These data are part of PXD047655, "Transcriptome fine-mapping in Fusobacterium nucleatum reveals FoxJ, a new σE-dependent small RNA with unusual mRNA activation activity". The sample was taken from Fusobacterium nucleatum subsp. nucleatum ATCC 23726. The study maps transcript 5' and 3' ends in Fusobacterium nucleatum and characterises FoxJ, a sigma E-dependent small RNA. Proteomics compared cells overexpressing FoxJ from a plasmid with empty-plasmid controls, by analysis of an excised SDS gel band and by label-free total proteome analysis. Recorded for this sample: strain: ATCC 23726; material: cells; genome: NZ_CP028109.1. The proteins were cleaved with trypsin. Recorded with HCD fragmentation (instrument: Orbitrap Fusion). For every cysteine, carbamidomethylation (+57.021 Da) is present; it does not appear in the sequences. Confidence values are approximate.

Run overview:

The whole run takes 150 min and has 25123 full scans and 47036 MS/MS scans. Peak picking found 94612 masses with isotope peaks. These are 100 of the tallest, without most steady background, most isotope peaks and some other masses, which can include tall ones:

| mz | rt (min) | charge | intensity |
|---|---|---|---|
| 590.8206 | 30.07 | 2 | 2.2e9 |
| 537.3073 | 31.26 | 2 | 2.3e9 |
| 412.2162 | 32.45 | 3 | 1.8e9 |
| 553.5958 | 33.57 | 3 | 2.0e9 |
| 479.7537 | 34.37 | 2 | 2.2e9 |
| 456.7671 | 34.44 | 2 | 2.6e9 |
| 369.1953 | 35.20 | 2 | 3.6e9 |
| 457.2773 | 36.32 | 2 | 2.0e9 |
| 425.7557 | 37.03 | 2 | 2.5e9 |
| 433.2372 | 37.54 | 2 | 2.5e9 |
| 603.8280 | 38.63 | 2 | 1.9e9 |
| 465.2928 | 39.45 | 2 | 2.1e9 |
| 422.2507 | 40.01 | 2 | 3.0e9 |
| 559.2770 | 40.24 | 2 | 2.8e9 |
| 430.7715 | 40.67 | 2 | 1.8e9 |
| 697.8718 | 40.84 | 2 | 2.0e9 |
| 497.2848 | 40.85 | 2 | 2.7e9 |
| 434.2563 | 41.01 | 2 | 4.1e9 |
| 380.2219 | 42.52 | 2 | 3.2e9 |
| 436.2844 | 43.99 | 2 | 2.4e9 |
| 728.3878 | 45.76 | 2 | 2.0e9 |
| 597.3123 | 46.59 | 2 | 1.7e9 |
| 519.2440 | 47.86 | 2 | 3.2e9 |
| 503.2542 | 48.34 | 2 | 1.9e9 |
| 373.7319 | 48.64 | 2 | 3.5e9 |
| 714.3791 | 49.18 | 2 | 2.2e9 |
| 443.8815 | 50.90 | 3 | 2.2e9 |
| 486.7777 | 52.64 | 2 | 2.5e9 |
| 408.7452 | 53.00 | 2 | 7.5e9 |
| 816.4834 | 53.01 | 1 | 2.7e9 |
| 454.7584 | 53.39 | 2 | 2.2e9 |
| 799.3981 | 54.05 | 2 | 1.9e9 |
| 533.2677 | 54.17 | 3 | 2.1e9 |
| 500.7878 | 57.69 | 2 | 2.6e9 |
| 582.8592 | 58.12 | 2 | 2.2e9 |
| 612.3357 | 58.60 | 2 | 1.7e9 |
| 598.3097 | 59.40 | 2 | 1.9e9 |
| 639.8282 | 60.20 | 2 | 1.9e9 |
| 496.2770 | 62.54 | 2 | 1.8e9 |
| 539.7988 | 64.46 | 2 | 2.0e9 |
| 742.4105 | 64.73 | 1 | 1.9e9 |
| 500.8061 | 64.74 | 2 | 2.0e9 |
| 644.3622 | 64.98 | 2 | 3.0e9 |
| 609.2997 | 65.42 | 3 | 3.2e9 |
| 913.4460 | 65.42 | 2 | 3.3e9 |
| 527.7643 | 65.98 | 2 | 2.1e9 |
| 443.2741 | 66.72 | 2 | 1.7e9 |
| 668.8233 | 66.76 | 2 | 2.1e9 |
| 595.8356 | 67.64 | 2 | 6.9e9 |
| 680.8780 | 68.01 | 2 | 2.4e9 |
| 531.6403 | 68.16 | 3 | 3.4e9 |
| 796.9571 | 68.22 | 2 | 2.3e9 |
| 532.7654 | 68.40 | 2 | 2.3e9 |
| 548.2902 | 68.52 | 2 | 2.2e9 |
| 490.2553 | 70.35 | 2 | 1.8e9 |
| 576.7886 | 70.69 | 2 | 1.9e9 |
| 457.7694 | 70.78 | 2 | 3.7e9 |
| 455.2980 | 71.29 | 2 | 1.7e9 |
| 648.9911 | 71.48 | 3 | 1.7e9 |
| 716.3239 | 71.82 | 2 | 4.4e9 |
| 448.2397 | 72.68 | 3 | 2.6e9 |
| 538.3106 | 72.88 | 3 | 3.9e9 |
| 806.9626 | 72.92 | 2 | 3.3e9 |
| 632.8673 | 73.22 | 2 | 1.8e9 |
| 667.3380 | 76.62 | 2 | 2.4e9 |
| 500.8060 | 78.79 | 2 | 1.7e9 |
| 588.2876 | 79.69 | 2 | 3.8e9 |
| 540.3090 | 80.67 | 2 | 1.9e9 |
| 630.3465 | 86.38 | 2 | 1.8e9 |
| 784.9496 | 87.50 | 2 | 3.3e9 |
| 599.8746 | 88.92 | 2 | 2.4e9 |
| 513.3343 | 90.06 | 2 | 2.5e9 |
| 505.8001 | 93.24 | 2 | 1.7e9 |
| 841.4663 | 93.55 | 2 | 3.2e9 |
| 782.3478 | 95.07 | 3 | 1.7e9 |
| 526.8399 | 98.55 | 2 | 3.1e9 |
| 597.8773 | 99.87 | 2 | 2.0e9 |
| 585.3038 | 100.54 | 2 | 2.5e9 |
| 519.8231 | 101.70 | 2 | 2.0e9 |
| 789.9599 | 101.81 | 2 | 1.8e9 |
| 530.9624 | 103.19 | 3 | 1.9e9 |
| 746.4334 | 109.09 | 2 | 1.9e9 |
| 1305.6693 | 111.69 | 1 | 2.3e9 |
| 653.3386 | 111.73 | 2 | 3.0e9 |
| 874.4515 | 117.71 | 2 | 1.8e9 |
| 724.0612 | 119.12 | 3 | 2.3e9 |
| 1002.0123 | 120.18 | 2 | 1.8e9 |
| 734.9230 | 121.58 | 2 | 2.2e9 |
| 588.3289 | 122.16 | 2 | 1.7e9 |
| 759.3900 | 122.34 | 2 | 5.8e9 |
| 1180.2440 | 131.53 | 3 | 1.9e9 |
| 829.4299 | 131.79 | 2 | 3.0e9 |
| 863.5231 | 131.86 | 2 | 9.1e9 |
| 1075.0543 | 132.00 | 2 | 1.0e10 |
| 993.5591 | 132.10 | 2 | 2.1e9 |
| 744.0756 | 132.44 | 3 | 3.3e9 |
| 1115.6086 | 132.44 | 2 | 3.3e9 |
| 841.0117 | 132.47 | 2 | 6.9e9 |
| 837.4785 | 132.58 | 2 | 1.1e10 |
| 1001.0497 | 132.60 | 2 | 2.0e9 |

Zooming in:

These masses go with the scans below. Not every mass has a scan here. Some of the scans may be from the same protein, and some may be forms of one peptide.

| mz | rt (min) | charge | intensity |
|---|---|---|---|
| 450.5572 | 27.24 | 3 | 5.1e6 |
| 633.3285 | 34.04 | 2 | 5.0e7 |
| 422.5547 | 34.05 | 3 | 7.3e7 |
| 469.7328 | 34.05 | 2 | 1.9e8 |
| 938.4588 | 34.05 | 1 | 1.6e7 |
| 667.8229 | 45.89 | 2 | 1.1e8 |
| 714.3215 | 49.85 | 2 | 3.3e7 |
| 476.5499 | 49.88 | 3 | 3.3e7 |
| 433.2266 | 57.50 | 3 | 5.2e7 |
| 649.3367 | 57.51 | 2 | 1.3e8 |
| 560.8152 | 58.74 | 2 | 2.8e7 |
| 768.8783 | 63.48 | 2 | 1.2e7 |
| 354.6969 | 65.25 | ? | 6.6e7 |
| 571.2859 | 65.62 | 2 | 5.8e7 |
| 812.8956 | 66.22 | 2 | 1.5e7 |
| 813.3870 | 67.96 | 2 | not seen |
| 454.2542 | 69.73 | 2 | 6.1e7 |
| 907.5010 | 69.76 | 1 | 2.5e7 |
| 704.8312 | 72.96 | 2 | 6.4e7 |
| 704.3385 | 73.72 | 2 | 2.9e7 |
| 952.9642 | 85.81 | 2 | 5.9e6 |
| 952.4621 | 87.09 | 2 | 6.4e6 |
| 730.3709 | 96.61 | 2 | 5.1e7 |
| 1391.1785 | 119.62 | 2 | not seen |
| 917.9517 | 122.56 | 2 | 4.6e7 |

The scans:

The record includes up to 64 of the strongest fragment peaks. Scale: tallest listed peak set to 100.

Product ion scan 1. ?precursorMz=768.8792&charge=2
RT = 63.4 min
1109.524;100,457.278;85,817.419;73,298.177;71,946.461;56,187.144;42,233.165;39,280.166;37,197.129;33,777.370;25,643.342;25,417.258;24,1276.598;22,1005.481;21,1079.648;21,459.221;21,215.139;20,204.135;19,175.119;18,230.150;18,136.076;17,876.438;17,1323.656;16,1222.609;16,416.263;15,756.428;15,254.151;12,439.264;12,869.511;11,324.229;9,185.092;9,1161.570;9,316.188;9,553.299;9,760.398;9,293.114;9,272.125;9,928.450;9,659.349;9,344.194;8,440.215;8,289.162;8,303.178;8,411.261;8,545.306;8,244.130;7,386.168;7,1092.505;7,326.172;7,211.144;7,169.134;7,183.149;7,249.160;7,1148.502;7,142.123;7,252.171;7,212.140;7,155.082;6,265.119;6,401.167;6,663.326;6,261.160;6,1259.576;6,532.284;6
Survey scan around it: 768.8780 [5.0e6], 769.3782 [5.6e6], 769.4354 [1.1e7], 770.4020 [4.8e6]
Proposed peptide: FLN[Deamidated]GVEVNMDNRK [confident, 98%]
Peak annotations: 417.258 is y3 | 663.326 is y5 | 777.370 is y6 | 876.438 is y7 | 1161.570 is y10 | 1276.598 is y11 | 261.160 is b2 | 1005.481 is b9 | 1259.576 is y11-NH3 | 233.165 is a2

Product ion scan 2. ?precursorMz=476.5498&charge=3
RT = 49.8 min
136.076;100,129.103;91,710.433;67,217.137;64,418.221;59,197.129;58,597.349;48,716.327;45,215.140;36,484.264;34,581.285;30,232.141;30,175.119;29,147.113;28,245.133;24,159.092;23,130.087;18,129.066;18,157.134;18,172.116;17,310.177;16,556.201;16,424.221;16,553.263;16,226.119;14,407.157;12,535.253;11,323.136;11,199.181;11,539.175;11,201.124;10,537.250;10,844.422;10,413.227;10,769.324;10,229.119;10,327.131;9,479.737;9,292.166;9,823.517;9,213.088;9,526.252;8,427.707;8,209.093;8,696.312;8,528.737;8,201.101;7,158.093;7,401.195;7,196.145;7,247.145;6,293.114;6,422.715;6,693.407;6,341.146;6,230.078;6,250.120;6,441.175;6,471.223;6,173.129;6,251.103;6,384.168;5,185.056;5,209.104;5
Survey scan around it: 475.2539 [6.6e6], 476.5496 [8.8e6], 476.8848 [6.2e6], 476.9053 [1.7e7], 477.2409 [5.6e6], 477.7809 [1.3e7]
Proposed peptide: YKPDNNDYWGR [confident, 99%]
Peak annotations: 175.119 is y1 | 232.141 is y2 | 418.221 is y3 | 581.285 is y4 | 696.312 is y5 | 292.166 is b2 | 158.093 is y1-NH3 | 401.195 is y3-NH3 | 201.101 is y3-NH3 2+ | 327.131 is int(PDN) | 441.175 is int(PDNN) | 556.201 is int(PDNND) | 136.076 is Y immonium | 159.092 is W immonium
Probable co-eluting peptide: EIIDNKYENYK, charge 3, m/z 476.91; its peaks: 147.113 is y1 | 310.177 is y2 | 424.221 is y3 | 553.263 is y4 | 716.327 is y5 | 844.422 is y6

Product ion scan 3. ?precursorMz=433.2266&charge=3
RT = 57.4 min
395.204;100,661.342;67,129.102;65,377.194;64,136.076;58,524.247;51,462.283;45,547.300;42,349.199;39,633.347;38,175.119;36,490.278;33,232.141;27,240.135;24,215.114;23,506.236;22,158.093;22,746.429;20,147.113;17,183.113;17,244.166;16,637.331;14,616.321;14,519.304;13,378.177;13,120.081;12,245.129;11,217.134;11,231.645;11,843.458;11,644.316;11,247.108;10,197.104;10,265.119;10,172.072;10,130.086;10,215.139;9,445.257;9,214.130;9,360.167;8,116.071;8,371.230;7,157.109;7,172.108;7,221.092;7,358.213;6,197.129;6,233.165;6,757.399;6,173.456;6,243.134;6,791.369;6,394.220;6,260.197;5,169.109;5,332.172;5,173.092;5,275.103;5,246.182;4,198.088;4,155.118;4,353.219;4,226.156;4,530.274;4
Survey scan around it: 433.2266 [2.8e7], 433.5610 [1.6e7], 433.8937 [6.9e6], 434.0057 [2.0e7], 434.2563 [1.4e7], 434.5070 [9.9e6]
Proposed peptide: RGYIGNLEYGR [confident, 99%]
Peak annotations: 175.119 is y1 | 232.141 is y2 | 395.204 is y3 | 524.247 is y4 | 637.331 is y5 | 214.130 is b2 | 377.194 is b3 | 490.278 is b4 | 547.300 is b5 | 661.342 is b6 | 157.109 is y1-H2O | 158.093 is y1-NH3 | 215.114 is y2-NH3 | 378.177 is y3-NH3 | 506.236 is y4-H2O | 791.369 is y7-NH3 | 197.104 is b2-NH3 | 360.167 is b3-NH3 | 530.274 is b5-NH3 | 644.316 is b6-NH3 | 757.399 is b7-NH3 | 349.199 is a3 | 462.283 is a4 | 519.304 is a5 | 633.347 is a6 | 172.072 is int(GN) | 215.139 is int(LE-CO) | 221.092 is int(GY) | 243.134 is int(LE) | 136.076 is Y immonium

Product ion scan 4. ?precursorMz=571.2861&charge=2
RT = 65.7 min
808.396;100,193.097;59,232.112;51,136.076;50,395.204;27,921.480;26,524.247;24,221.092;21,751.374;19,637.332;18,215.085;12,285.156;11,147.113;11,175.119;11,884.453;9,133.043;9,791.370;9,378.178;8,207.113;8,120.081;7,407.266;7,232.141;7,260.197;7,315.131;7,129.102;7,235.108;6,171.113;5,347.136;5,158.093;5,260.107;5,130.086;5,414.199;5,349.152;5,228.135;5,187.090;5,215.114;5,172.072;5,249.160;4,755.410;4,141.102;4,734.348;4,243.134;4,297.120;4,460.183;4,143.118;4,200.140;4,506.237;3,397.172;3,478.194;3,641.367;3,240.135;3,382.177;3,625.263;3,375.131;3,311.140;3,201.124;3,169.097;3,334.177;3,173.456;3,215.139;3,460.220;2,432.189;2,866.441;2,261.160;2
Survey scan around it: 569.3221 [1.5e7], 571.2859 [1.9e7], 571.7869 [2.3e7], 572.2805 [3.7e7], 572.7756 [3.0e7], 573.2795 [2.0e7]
Compared with scan 3, this peptide measures about 156.10 Da lighter. The peaks in common include scan 3's y1, y2, y3, y4 and y5. Shifted by that mass: that scan's b3 to 221.092 (b2 here), b4 to 334.177 (b3 here).
Proposed peptide: GYIGNLEYGR [confident, 99%]
Peak annotations: 175.119 is y1 | 232.141 is y2 | 395.204 is y3 | 524.247 is y4 | 637.332 is y5 | 751.374 is y6 | 808.396 is y7 | 921.480 is y8 | 221.092 is b2 | 334.177 is b3 | 158.093 is y1-NH3 | 215.114 is y2-NH3 | 378.178 is y3-NH3 | 506.237 is y4-H2O | 734.348 is y6-NH3 | 791.370 is y7-NH3 | 193.097 is a2 | 143.118 is int(IG-CO) | 171.113 is int(IG) | 172.072 is int(GN) | 200.140 is int(NL-CO) | 215.139 is int(LE-CO) | 228.135 is int(NL) | 243.134 is int(LE) | 285.156 is int(IGN) | 414.199 is int(GNLE) | 136.076 is Y immonium
Probable co-eluting peptide: CVENAYFIK, charge 2, m/z 572.28; its peaks: 147.113 is y1 | 260.107 is b2 | 260.197 is y2 | 407.266 is y3 | 641.367 is y5 | 755.410 is y6 | 884.453 is y7

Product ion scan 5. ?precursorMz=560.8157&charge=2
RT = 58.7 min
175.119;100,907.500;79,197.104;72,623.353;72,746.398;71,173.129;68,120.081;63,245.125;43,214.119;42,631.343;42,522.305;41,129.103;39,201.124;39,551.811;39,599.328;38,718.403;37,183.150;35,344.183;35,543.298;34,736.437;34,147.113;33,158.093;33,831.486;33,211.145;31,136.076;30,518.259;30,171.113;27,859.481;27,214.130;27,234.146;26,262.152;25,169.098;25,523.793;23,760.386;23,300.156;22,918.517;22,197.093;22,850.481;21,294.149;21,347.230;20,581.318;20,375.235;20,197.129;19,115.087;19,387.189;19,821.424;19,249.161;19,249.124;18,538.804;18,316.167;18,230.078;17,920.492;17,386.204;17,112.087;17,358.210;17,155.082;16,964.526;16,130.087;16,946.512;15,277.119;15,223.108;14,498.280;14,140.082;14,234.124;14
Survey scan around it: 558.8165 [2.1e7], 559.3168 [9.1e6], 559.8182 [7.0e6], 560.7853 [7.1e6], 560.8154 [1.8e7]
Proposed peptide: GRGNLTFLSR [confident, 99%]
Peak annotations: 175.119 is y1 | 262.152 is y2 | 375.235 is y3 | 522.305 is y4 | 623.353 is y5 | 736.437 is y6 | 850.481 is y7 | 907.500 is y8 | 214.130 is b2 | 498.280 is b5 | 599.328 is b6 | 746.398 is b7 | 859.481 is b8 | 946.512 is b9 | 158.093 is y1-NH3 | 245.125 is y2-NH3 | 358.210 is y3-NH3 | 523.793 is y9-NH3 2+ | 197.104 is b2-NH3 | 581.318 is b6-H2O | 718.403 is a7 | 831.486 is a8 | 918.517 is a9 | 551.811 is prec-H2O 2+ | 173.129 is int(LS-CO) | 201.124 is int(LS) | 249.124 is int(TF) | 386.204 is int(GNLT) | 112.087 is R-NH3 immonium | 120.081 is F immonium

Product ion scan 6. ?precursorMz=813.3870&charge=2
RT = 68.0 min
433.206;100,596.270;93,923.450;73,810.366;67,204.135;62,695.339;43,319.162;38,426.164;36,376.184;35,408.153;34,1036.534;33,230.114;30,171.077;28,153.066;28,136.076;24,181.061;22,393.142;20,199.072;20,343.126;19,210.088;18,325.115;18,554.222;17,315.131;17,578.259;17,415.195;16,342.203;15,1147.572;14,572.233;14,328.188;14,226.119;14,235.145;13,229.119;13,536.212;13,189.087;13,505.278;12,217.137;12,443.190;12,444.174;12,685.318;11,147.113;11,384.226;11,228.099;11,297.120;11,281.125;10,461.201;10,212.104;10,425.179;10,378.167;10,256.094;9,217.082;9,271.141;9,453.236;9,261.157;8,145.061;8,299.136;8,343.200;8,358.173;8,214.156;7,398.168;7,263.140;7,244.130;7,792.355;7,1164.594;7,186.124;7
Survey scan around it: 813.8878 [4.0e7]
Proposed peptide: ESGSTQIIDVYGGN[Deamidated]GK [confident, 99%]
Peak annotations: 147.113 is y1 | 204.135 is y2 | 319.162 is y3 | 376.184 is y4 | 433.206 is y5 | 596.270 is y6 | 695.339 is y7 | 810.366 is y8 | 923.450 is y9 | 1036.534 is y10 | 1164.594 is y11 | 217.082 is b2 | 186.124 is y2-H2O | 358.173 is y4-H2O | 792.355 is y8-H2O | 1147.572 is y11-NH3 | 199.072 is b2-H2O | 256.094 is b3-H2O | 343.126 is b4-H2O | 444.174 is b5-H2O | 572.233 is b6-H2O | 685.318 is b7-H2O | 189.087 is a2 | 145.061 is int(SG) | 212.104 is int(TQ-H2O) | 229.119 is int(ID) | 230.114 is int(TQ) | 235.145 is int(VY-CO) | 263.140 is int(VY) | 328.188 is int(IDV) | 342.203 is int(IID) | 343.200 is int(TQI) | 378.167 is int(DVY) | 393.142 is int(YGGN[Deamidated]) | 136.076 is Y immonium

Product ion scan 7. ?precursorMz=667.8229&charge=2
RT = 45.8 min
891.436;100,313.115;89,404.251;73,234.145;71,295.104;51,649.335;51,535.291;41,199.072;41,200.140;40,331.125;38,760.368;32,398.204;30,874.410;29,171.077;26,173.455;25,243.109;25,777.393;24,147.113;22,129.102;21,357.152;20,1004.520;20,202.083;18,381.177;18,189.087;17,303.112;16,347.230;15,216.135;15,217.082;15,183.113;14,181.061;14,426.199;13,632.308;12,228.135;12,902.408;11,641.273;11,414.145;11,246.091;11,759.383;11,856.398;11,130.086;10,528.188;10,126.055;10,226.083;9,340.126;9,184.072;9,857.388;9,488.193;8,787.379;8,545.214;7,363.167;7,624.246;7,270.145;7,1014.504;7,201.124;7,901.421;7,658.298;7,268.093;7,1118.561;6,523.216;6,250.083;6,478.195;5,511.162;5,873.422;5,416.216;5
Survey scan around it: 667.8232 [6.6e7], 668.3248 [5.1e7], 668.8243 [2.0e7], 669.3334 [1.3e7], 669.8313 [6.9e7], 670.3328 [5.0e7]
Proposed peptide: ESNINQNMGLSK [confident, 99%]
Peak annotations: 147.113 is y1 | 234.145 is y2 | 347.230 is y3 | 404.251 is y4 | 535.291 is y5 | 649.335 is y6 | 777.393 is y7 | 891.436 is y8 | 1004.520 is y9 | 1118.561 is y10 | 217.082 is b2 | 331.125 is b3 | 129.102 is y1-H2O | 130.086 is y1-NH3 | 216.135 is y2-H2O | 632.308 is y6-NH3 | 759.383 is y7-H2O | 760.368 is y7-NH3 | 873.422 is y8-H2O | 874.410 is y8-NH3 | 199.072 is b2-H2O | 313.115 is b3-H2O | 426.199 is b4-H2O | 189.087 is a2 | 183.113 is int(LS-H2O) | 184.072 is int(SN-H2O) | 200.140 is int(NI-CO) | 201.124 is int(LS) | 202.083 is int(SN) | 228.135 is int(NI) | 243.109 is int(NQ) | 246.091 is int(NM) | 303.112 is int(NMG) | 357.152 is int(NQN) | 488.193 is int(NQNM)

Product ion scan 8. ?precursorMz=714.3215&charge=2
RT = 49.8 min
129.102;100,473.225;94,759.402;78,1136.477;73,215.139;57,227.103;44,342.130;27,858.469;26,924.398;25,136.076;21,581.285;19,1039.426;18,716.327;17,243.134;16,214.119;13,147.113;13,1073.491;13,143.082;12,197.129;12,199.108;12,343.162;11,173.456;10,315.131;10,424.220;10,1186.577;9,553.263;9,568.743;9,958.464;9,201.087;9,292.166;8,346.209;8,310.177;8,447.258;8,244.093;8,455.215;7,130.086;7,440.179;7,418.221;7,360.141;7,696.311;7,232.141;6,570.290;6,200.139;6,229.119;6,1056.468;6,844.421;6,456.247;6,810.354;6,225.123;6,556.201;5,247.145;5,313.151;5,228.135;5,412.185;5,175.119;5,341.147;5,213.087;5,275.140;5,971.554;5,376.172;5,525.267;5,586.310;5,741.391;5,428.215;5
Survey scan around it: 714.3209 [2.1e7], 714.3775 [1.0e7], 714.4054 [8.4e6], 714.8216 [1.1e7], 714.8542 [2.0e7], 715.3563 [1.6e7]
Same neutral mass as scan 2, in a different charge state and at about the same time. The peaks in common include that scan's b2, y1, y2, y3, y4 and y5.
Proposed peptide: YKPDNNDYWGR [confident, 99%]
Peak annotations: 175.119 is y1 | 232.141 is y2 | 418.221 is y3 | 581.285 is y4 | 696.311 is y5 | 810.354 is y6 | 924.398 is y7 | 1039.426 is y8 | 1136.477 is y9 | 568.743 is y9 2+ | 292.166 is b2 | 275.140 is b2-NH3 | 556.201 is int(PDNND) | 136.076 is Y immonium
Probable co-eluting peptide: EIIDNKYENYK, charge 2, m/z 714.86; its peaks: 147.113 is y1 | 243.134 is b2 | 310.177 is y2 | 424.220 is y3 | 553.263 is y4 | 716.327 is y5 | 844.421 is y6 | 958.464 is y7 | 1073.491 is y8 | 1186.577 is y9

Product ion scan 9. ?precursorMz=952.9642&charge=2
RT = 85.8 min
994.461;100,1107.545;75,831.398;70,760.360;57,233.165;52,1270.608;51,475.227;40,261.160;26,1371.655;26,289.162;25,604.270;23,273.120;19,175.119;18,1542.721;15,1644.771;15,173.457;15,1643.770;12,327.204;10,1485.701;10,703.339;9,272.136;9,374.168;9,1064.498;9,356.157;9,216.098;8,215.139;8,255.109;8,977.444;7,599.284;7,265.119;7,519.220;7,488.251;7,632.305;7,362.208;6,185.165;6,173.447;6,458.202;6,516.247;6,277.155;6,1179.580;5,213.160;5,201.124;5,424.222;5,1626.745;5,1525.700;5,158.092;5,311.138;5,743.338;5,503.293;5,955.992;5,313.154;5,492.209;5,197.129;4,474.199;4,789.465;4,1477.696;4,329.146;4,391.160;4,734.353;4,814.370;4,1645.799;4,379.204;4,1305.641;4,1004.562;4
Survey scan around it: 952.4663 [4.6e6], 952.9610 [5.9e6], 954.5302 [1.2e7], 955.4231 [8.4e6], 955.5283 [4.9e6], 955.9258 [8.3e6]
Proposed peptide: FLTGNTYLYAGVEGENR via the M+1 peak [confident, 98%]
Peak annotations: 175.119 is y1 | 289.162 is y2 | 475.227 is y4 | 604.270 is y5 | 703.339 is y6 | 760.360 is y7 | 831.398 is y8 | 994.461 is y9 | 1107.545 is y10 | 1270.608 is y11 | 1371.655 is y12 | 1485.701 is y13 | 1542.721 is y14 | 1643.770 is y15 | 261.160 is b2 | 362.208 is b3 | 158.092 is y1-NH3 | 272.136 is y2-NH3 | 458.202 is y4-NH3 | 814.370 is y8-NH3 | 734.353 is y13-H2O 2+ | 1525.700 is y14-NH3 | 1626.745 is y15-NH3 | 516.247 is b5-NH3 | 233.165 is a2 | 197.129 is int(LT-H2O) | 215.139 is int(LT) | 216.098 is int(NT) | 255.109 is int(TGN-H2O) | 265.119 is int(TY) | 273.120 is int(TGN) | 277.155 is int(YL) | 374.168 is int(TGNT) | 1644.771 is y15 M+1

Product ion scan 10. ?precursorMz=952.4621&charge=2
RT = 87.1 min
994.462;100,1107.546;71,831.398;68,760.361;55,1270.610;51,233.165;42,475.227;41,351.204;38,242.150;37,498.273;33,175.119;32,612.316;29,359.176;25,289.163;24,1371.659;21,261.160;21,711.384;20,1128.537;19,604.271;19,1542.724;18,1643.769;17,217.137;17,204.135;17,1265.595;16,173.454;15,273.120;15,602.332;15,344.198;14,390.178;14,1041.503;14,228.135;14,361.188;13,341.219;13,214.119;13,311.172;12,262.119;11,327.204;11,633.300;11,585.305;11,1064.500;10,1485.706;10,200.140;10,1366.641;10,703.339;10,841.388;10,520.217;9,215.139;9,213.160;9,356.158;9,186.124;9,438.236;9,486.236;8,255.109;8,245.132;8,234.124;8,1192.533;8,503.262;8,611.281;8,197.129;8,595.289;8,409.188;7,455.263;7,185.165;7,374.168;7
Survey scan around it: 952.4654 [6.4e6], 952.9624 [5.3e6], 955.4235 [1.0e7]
Proposed peptide: FLTGNTYLYAGVEGENR [confident, 98%]
Peak annotations: 175.119 is y1 | 289.163 is y2 | 475.227 is y4 | 604.271 is y5 | 703.339 is y6 | 760.361 is y7 | 831.398 is y8 | 994.462 is y9 | 1107.546 is y10 | 1270.610 is y11 | 1371.659 is y12 | 1485.706 is y13 | 1542.724 is y14 | 1643.769 is y15 | 261.160 is b2 | 344.198 is b3-H2O | 233.165 is a2 | 197.129 is int(LT-H2O) | 215.139 is int(LT) | 228.135 is int(AGV) | 255.109 is int(TGN-H2O) | 273.120 is int(TGN) | 374.168 is int(TGNT)

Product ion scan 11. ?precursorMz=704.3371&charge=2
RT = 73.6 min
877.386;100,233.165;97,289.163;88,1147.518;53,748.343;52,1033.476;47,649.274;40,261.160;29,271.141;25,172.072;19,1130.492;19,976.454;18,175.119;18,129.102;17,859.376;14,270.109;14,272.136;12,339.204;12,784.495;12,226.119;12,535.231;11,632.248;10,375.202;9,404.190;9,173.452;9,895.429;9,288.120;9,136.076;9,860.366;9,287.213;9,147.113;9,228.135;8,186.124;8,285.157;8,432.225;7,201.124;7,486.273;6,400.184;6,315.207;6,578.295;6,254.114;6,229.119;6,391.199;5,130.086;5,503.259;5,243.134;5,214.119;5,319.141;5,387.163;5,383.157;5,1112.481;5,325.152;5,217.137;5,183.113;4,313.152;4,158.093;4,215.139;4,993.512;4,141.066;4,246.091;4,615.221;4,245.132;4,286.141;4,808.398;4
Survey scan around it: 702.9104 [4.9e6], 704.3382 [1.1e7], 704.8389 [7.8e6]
Proposed peptide: FLNGVEVNMDNR [confident, 99%]
Peak annotations: 175.119 is y1 | 289.163 is y2 | 404.190 is y3 | 535.231 is y4 | 649.274 is y5 | 748.343 is y6 | 877.386 is y7 | 976.454 is y8 | 1033.476 is y9 | 1147.518 is y10 | 261.160 is b2 | 375.202 is b3 | 432.225 is b4 | 158.093 is y1-NH3 | 272.136 is y2-NH3 | 387.163 is y3-NH3 | 632.248 is y5-NH3 | 859.376 is y7-H2O | 860.366 is y7-NH3 | 1130.492 is y10-NH3 | 233.165 is a2 | 172.072 is int(NG) | 186.124 is int(VN-CO) | 201.124 is int(VE-CO) | 214.119 is int(VN) | 228.135 is int(LN) | 229.119 is int(VE) | 246.091 is int(NM) | 271.141 is int(NGV) | 285.157 is int(LNG) | 286.141 is int(GVE) | 400.184 is int(NGVE)
Probable co-eluting peptide: ASELLSSAFGANNK, charge 2, m/z 704.86; its peaks: 147.113 is y1 | 288.120 is b3 | 503.259 is y5 | 808.398 is y8 | 895.429 is y9

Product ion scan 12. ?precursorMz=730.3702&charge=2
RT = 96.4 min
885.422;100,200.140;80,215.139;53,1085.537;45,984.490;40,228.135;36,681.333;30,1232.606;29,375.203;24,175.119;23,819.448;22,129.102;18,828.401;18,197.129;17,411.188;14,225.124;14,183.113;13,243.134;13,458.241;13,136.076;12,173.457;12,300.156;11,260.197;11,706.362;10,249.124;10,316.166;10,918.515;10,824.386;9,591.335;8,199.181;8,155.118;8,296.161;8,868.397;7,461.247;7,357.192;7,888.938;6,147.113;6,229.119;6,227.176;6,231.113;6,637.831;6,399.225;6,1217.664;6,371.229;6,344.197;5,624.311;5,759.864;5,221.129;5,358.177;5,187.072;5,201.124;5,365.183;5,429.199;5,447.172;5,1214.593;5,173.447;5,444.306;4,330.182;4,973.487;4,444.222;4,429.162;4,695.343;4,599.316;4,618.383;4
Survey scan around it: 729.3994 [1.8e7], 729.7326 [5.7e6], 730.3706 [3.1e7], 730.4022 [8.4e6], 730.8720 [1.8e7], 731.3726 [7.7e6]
Proposed peptide: NLFTVGFGYSQAR [confident, 99%]
Peak annotations: 175.119 is y1 | 461.247 is y4 | 624.311 is y5 | 681.333 is y6 | 828.401 is y7 | 885.422 is y8 | 984.490 is y9 | 1085.537 is y10 | 1232.606 is y11 | 228.135 is b2 | 375.203 is b3 | 1214.593 is b11 | 444.222 is y4-NH3 | 868.397 is y8-NH3 | 357.192 is b3-H2O | 358.177 is b3-NH3 | 458.241 is b4-H2O | 200.140 is a2 | 183.113 is int(TV-H2O) | 201.124 is int(TV) | 221.129 is int(FT-CO) | 231.113 is int(FT-H2O) | 249.124 is int(FT) | 136.076 is Y immonium

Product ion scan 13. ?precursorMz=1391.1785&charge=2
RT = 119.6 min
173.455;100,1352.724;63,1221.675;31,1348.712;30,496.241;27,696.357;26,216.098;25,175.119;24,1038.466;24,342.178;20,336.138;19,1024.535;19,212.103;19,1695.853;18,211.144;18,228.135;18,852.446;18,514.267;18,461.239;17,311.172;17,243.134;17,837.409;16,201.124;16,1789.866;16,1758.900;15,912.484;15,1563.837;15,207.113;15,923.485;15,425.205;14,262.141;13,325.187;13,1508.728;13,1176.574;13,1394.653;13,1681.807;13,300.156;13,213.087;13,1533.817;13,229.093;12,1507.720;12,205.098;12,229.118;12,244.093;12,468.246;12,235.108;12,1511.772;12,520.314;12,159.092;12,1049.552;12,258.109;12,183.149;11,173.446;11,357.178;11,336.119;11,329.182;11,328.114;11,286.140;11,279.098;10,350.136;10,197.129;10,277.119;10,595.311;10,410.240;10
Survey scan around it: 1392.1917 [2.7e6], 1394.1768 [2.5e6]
Proposed peptide: GFMIGTTSNFVDYPNITAGVTVAYDK [probable, 90%]
Peak annotations: 262.141 is y2 | 425.205 is y3 | 496.241 is y4 | 595.311 is y5 | 696.357 is y6 | 852.446 is y8 | 923.485 is y9 | 1024.535 is y10 | 1348.712 is y13 | 1511.772 is y14 | 205.098 is b2 | 336.138 is b3 | 1038.466 is b10-H2O | 228.135 is int(AGV) | 311.172 is int(NIT-H2O) | 325.187 is int(PNI) | 329.182 is int(NIT) | 350.136 is int(AYD)

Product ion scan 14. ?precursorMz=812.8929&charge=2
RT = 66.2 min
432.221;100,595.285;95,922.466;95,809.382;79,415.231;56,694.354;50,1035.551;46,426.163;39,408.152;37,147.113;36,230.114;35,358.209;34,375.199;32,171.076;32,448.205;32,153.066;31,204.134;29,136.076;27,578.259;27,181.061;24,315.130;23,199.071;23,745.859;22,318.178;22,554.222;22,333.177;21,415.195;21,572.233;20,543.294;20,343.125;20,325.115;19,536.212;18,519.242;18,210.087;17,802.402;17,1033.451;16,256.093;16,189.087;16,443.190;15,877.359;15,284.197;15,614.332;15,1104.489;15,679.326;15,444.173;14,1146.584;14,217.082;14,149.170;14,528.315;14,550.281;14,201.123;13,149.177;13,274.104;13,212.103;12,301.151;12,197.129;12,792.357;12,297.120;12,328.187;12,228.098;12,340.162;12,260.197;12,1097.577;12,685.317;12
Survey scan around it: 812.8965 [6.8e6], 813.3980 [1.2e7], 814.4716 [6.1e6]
Relative to scan 6, the neutral mass is about 0.99 Da lighter. The peaks in common include scan 6's b2, y1 and y2. Shifted by that mass: scan 6's y3 to 318.178, y4 to 375.199, y5 to 432.221, y6 to 595.285, y7 to 694.354.
Proposed peptide: ESGSTQIIDVYGGNGK [confident, 99%]
Peak annotations: 147.113 is y1 | 204.134 is y2 | 318.178 is y3 | 375.199 is y4 | 432.221 is y5 | 595.285 is y6 | 694.354 is y7 | 809.382 is y8 | 922.466 is y9 | 1035.551 is y10 | 217.082 is b2 | 274.104 is b3 | 301.151 is y3-NH3 | 415.195 is y5-NH3 | 578.259 is y6-NH3 | 792.357 is y8-NH3 | 1146.584 is y11-NH3 | 199.071 is b2-H2O | 256.093 is b3-H2O | 343.125 is b4-H2O | 444.173 is b5-H2O | 572.233 is b6-H2O | 685.317 is b7-H2O | 189.087 is a2 | 212.103 is int(TQ-H2O) | 230.114 is int(TQ) | 328.187 is int(IDV) | 136.076 is Y immonium

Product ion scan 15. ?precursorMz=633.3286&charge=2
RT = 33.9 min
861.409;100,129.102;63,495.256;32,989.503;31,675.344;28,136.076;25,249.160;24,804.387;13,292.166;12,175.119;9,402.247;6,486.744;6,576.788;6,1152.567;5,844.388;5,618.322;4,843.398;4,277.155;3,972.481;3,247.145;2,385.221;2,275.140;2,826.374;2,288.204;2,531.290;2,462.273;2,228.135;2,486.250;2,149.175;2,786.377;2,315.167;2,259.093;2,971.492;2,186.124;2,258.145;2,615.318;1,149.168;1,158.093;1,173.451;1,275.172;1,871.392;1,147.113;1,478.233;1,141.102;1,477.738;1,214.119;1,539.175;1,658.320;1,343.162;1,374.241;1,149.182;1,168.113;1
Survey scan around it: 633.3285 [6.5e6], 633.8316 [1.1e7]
Proposed peptide: IYKGEGSENLR [confident, 99%]
Peak annotations: 175.119 is y1 | 288.204 is y2 | 402.247 is y3 | 531.290 is y4 | 618.322 is y5 | 675.344 is y6 | 804.387 is y7 | 861.409 is y8 | 989.503 is y9 | 495.256 is y9 2+ | 1152.567 is y10 | 576.788 is y10 2+ | 277.155 is b2 | 462.273 is b4 | 158.093 is y1-NH3 | 385.221 is y3-NH3 | 658.320 is y6-NH3 | 786.377 is y7-H2O | 843.398 is y8-H2O | 844.388 is y8-NH3 | 971.492 is y9-H2O | 972.481 is y9-NH3 | 486.250 is y9-H2O 2+ | 486.744 is y9-NH3 2+ | 249.160 is a2 | 186.124 is int(KG) | 228.135 is int(NL) | 292.166 is int(YK) | 315.167 is int(KGE) | 478.233 is int(YKGE) | 136.076 is Y immonium

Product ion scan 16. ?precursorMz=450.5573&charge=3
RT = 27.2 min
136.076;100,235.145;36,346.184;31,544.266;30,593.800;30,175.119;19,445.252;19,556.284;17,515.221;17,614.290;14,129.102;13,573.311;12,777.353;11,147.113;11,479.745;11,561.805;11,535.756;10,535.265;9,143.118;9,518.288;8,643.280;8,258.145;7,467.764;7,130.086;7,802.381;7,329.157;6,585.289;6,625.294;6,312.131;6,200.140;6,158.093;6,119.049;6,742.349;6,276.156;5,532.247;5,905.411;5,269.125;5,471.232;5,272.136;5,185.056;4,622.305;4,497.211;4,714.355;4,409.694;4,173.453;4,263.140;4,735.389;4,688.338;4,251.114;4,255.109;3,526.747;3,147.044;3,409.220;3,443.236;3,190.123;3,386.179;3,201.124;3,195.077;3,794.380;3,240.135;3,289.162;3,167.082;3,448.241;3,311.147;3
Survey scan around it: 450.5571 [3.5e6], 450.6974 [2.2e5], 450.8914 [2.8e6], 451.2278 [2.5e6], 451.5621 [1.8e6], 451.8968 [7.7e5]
Proposed peptide: YVERNDQVGNR [confident, 99%]
Peak annotations: 175.119 is y1 | 289.162 is y2 | 346.184 is y3 | 445.252 is y4 | 573.311 is y5 | 688.338 is y6 | 802.381 is y7 | 479.745 is y8 2+ | 544.266 is y9 2+ | 593.800 is y10 2+ | 263.140 is b2 | 777.353 is b6 | 905.411 is b7 | 158.093 is y1-NH3 | 272.136 is y2-NH3 | 329.157 is y3-NH3 | 556.284 is y5-NH3 | 471.232 is y8-NH3 2+ | 535.265 is y9-H2O 2+ | 535.756 is y9-NH3 2+ | 585.289 is y10-NH3 2+ | 235.145 is a2 | 386.179 is int(RND) | 515.221 is int(ERND) | 136.076 is Y immonium

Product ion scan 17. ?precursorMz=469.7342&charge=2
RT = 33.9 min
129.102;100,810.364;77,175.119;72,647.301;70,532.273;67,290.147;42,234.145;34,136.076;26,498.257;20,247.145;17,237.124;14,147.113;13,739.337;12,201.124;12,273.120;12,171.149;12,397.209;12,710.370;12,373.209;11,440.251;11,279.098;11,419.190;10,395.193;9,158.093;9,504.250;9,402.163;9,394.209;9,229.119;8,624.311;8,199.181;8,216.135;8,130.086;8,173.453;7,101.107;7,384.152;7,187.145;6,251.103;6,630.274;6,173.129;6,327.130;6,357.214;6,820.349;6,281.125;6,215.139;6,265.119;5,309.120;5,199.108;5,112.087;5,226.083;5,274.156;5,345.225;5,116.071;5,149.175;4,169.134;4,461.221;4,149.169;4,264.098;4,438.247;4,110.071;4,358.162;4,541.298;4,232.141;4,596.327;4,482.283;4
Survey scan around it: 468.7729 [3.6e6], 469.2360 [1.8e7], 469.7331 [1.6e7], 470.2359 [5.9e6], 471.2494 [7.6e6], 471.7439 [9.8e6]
Proposed peptide: KYDIEDR [confident, 99%]
Peak annotations: 175.119 is y1 | 290.147 is y2 | 419.190 is y3 | 532.273 is y4 | 647.301 is y5 | 810.364 is y6 | 158.093 is y1-NH3 | 273.120 is y2-NH3 | 402.163 is y3-NH3 | 630.274 is y5-NH3 | 274.156 is b2-H2O | 101.107 is a1 | 461.221 is prec-NH3 2+ | 201.124 is int(DI-CO) | 229.119 is int(DI) | 251.103 is int(YD-CO) | 279.098 is int(YD) | 358.162 is int(DIE) | 112.087 is R-NH3 immonium | 136.076 is Y immonium
Probable co-eluting peptide: ILNNHIGR, charge 2, m/z 468.77; its peaks: 232.141 is y2 | 345.225 is y3 | 482.283 is y4 | 596.327 is y5 | 710.370 is y6

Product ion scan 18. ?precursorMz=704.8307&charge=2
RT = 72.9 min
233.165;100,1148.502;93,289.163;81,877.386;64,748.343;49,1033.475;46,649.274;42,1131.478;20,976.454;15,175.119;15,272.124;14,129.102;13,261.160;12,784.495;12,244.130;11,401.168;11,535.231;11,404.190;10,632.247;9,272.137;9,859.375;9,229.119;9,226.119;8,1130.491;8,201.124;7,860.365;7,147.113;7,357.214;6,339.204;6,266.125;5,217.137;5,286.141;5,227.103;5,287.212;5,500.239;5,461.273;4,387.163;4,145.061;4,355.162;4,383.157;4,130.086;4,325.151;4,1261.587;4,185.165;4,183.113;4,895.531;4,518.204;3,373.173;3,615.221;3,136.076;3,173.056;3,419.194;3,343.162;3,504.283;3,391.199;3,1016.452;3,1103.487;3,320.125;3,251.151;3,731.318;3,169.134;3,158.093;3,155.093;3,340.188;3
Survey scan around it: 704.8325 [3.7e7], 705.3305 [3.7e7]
Against scan 11, the neutral mass is about 0.99 Da heavier. Recurring here: scan 11's y2, y3, y4, y5, y6, y7, y8 and y9. Moved by the same mass: scan 11's y10 to 1148.502.
Proposed peptide: FLN[Deamidated]GVEVNMDNR [confident, 99%]
Peak annotations: 175.119 is y1 | 289.163 is y2 | 404.190 is y3 | 535.231 is y4 | 649.274 is y5 | 748.343 is y6 | 877.386 is y7 | 976.454 is y8 | 1033.475 is y9 | 1148.502 is y10 | 1261.587 is y11 | 261.160 is b2 | 158.093 is y1-NH3 | 272.137 is y2-NH3 | 387.163 is y3-NH3 | 518.204 is y4-NH3 | 632.247 is y5-NH3 | 731.318 is y6-NH3 | 859.375 is y7-H2O | 860.365 is y7-NH3 | 1016.452 is y9-NH3 | 1130.491 is y10-H2O | 1131.478 is y10-NH3 | 233.165 is a2 | 145.061 is int(N[Deamidated]G-CO) | 173.056 is int(N[Deamidated]G) | 201.124 is int(LN[Deamidated]-CO) | 229.119 is int(LN[Deamidated]) | 272.124 is int(N[Deamidated]GV) | 286.141 is int(LN[Deamidated]G) | 325.151 is int(EVN-H2O) | 343.162 is int(EVN) | 401.168 is int(N[Deamidated]GVE)

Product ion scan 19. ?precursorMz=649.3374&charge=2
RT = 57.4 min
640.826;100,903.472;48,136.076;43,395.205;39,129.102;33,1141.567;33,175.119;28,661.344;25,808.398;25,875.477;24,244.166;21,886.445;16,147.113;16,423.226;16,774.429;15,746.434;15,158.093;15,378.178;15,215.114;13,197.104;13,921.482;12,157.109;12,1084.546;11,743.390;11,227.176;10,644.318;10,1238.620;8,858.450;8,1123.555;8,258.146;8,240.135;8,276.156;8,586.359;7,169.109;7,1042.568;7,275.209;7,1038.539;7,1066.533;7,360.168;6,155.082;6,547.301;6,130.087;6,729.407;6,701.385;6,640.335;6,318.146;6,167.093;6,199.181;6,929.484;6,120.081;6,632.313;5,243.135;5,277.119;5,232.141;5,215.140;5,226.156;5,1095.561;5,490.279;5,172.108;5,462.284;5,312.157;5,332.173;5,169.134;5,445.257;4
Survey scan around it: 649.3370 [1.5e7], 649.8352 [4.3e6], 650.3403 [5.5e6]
Same neutral mass as scan 3, at another charge and at about the same time. The peaks in common include scan 3's b4, b5, b6, y1, y2 and y3.
Proposed peptide: RGYIGNLEYGR [confident, 99%]
Peak annotations: 175.119 is y1 | 232.141 is y2 | 395.205 is y3 | 808.398 is y7 | 921.482 is y8 | 1084.546 is y9 | 1141.567 is y10 | 490.279 is b4 | 547.301 is b5 | 661.344 is b6 | 774.429 is b7 | 903.472 is b8 | 1066.533 is b9 | 1123.555 is b10 | 157.109 is y1-H2O | 158.093 is y1-NH3 | 215.114 is y2-NH3 | 378.178 is y3-NH3 | 197.104 is b2-NH3 | 360.168 is b3-NH3 | 644.318 is b6-NH3 | 886.445 is b8-NH3 | 462.284 is a4 | 746.434 is a7 | 875.477 is a8 | 1038.539 is a9 | 1095.561 is a10 | 640.335 is prec-H2O 2+ | 640.826 is prec-NH3 2+ | 215.140 is int(LE-CO) | 243.135 is int(LE) | 136.076 is Y immonium

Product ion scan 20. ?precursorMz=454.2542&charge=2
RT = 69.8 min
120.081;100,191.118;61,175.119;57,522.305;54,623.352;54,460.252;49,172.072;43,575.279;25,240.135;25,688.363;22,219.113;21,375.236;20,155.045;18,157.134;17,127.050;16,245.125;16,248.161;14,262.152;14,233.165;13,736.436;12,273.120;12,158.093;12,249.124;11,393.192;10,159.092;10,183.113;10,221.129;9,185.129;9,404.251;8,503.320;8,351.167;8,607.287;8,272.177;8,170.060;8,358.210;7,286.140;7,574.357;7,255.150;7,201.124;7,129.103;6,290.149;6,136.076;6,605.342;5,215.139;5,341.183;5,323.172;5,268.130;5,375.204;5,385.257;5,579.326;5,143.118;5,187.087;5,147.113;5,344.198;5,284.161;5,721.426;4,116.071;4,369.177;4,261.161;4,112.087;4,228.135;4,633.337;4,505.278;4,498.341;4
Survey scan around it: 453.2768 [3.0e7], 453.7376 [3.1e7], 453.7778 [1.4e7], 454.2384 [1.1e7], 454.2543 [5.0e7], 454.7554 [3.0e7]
Compared with scan 5, this peptide measures about 213.12 Da lighter. Shared peaks include that scan's y1, y2, y3, y4, y5 and y6.
Proposed peptide: GNLTFLSR [confident, 99%]
Peak annotations: 175.119 is y1 | 262.152 is y2 | 375.236 is y3 | 522.305 is y4 | 623.352 is y5 | 736.436 is y6 | 172.072 is b2 | 158.093 is y1-NH3 | 245.125 is y2-NH3 | 358.210 is y3-NH3 | 505.278 is y4-NH3 | 605.342 is y5-H2O | 155.045 is b2-NH3 | 268.130 is b3-NH3 | 369.177 is b4-NH3 | 183.113 is int(LS-H2O) | 201.124 is int(LS) | 215.139 is int(LT) | 221.129 is int(TF-CO) | 228.135 is int(NL) | 233.165 is int(FL-CO) | 249.124 is int(TF) | 261.161 is int(FL) | 112.087 is R-NH3 immonium | 120.081 is F immonium
Probable co-eluting peptide: LAFAVGVTK, charge 2, m/z 453.28; its peaks: 147.113 is y1 | 185.129 is b2 | 248.161 is y2 | 404.251 is y4 | 503.320 is y5 | 574.357 is y6 | 721.426 is y7

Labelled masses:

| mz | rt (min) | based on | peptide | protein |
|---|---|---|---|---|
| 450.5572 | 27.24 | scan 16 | YVERNDQVGNR | Outer membrane protein (D5RDL1) |
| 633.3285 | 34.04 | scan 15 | IYKGEGSENLR | Outer membrane protein (D5RDL1) |
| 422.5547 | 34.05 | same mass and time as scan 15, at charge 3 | IYKGEGSENLR | Outer membrane protein (D5RDL1) |
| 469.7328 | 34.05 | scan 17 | KYDIEDR | Outer membrane protein (D5RDL1) |
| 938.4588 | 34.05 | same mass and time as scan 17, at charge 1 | KYDIEDR | Outer membrane protein (D5RDL1) |
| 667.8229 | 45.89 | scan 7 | ESNINQNMGLSK | Outer membrane protein (D5RDL1) |
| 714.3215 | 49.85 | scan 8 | YKPDNNDYWGR | Outer membrane protein (D5RDL1) |
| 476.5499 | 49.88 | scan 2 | YKPDNNDYWGR | Outer membrane protein (D5RDL1) |
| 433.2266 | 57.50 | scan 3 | RGYIGNLEYGR | Outer membrane protein (D5RDL1) |
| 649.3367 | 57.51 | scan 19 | RGYIGNLEYGR | Outer membrane protein (D5RDL1) |
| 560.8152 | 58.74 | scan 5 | GRGNLTFLSR | Outer membrane protein (D5RDL1) |
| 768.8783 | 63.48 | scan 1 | FLN[Deamidated]GVEVNMDNRK | Outer membrane protein (D5RDL1) |
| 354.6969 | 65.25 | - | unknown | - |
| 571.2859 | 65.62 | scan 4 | GYIGNLEYGR | Outer membrane protein (D5RDL1) |
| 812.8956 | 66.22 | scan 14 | ESGSTQIIDVYGGNGK | Outer membrane protein (D5RDL1) |
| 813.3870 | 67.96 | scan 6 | ESGSTQIIDVYGGN[Deamidated]GK | Outer membrane protein (D5RDL1) |
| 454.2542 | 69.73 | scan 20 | GNLTFLSR | Outer membrane protein (D5RDL1) |
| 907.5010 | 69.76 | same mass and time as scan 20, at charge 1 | GNLTFLSR | Outer membrane protein (D5RDL1) |
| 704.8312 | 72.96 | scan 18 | FLN[Deamidated]GVEVNMDNR | Outer membrane protein (D5RDL1) |
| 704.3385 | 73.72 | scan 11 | FLNGVEVNMDNR | Outer membrane protein (D5RDL1) |
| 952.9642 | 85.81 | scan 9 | FLTGNTYLYAGVEGENR via the M+1 peak | Outer membrane protein (D5RDL1) |
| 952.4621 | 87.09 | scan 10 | FLTGNTYLYAGVEGENR | Outer membrane protein (D5RDL1) |
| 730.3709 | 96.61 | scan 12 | NLFTVGFGYSQAR | Outer membrane protein (D5RDL1) |
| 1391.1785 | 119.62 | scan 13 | GFMIGTTSNFVDYPNITAGVTVAYDK | Outer membrane protein (D5RDL1) |
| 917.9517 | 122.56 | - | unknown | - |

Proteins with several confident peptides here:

- Scans 1, 2, 3, 4, 5, 6, 7, 8, 9, 10, 11, 12, 13, 14, 15, 16, 17, 18, 19 and 20: 15 peptides of Outer membrane protein (HMPREF0397_1296, D5RDL1). These scans cover residues 19-29, 36-63, 69-94, 97-107, 122-134, 139-177 and 196-224 of its 260 residues.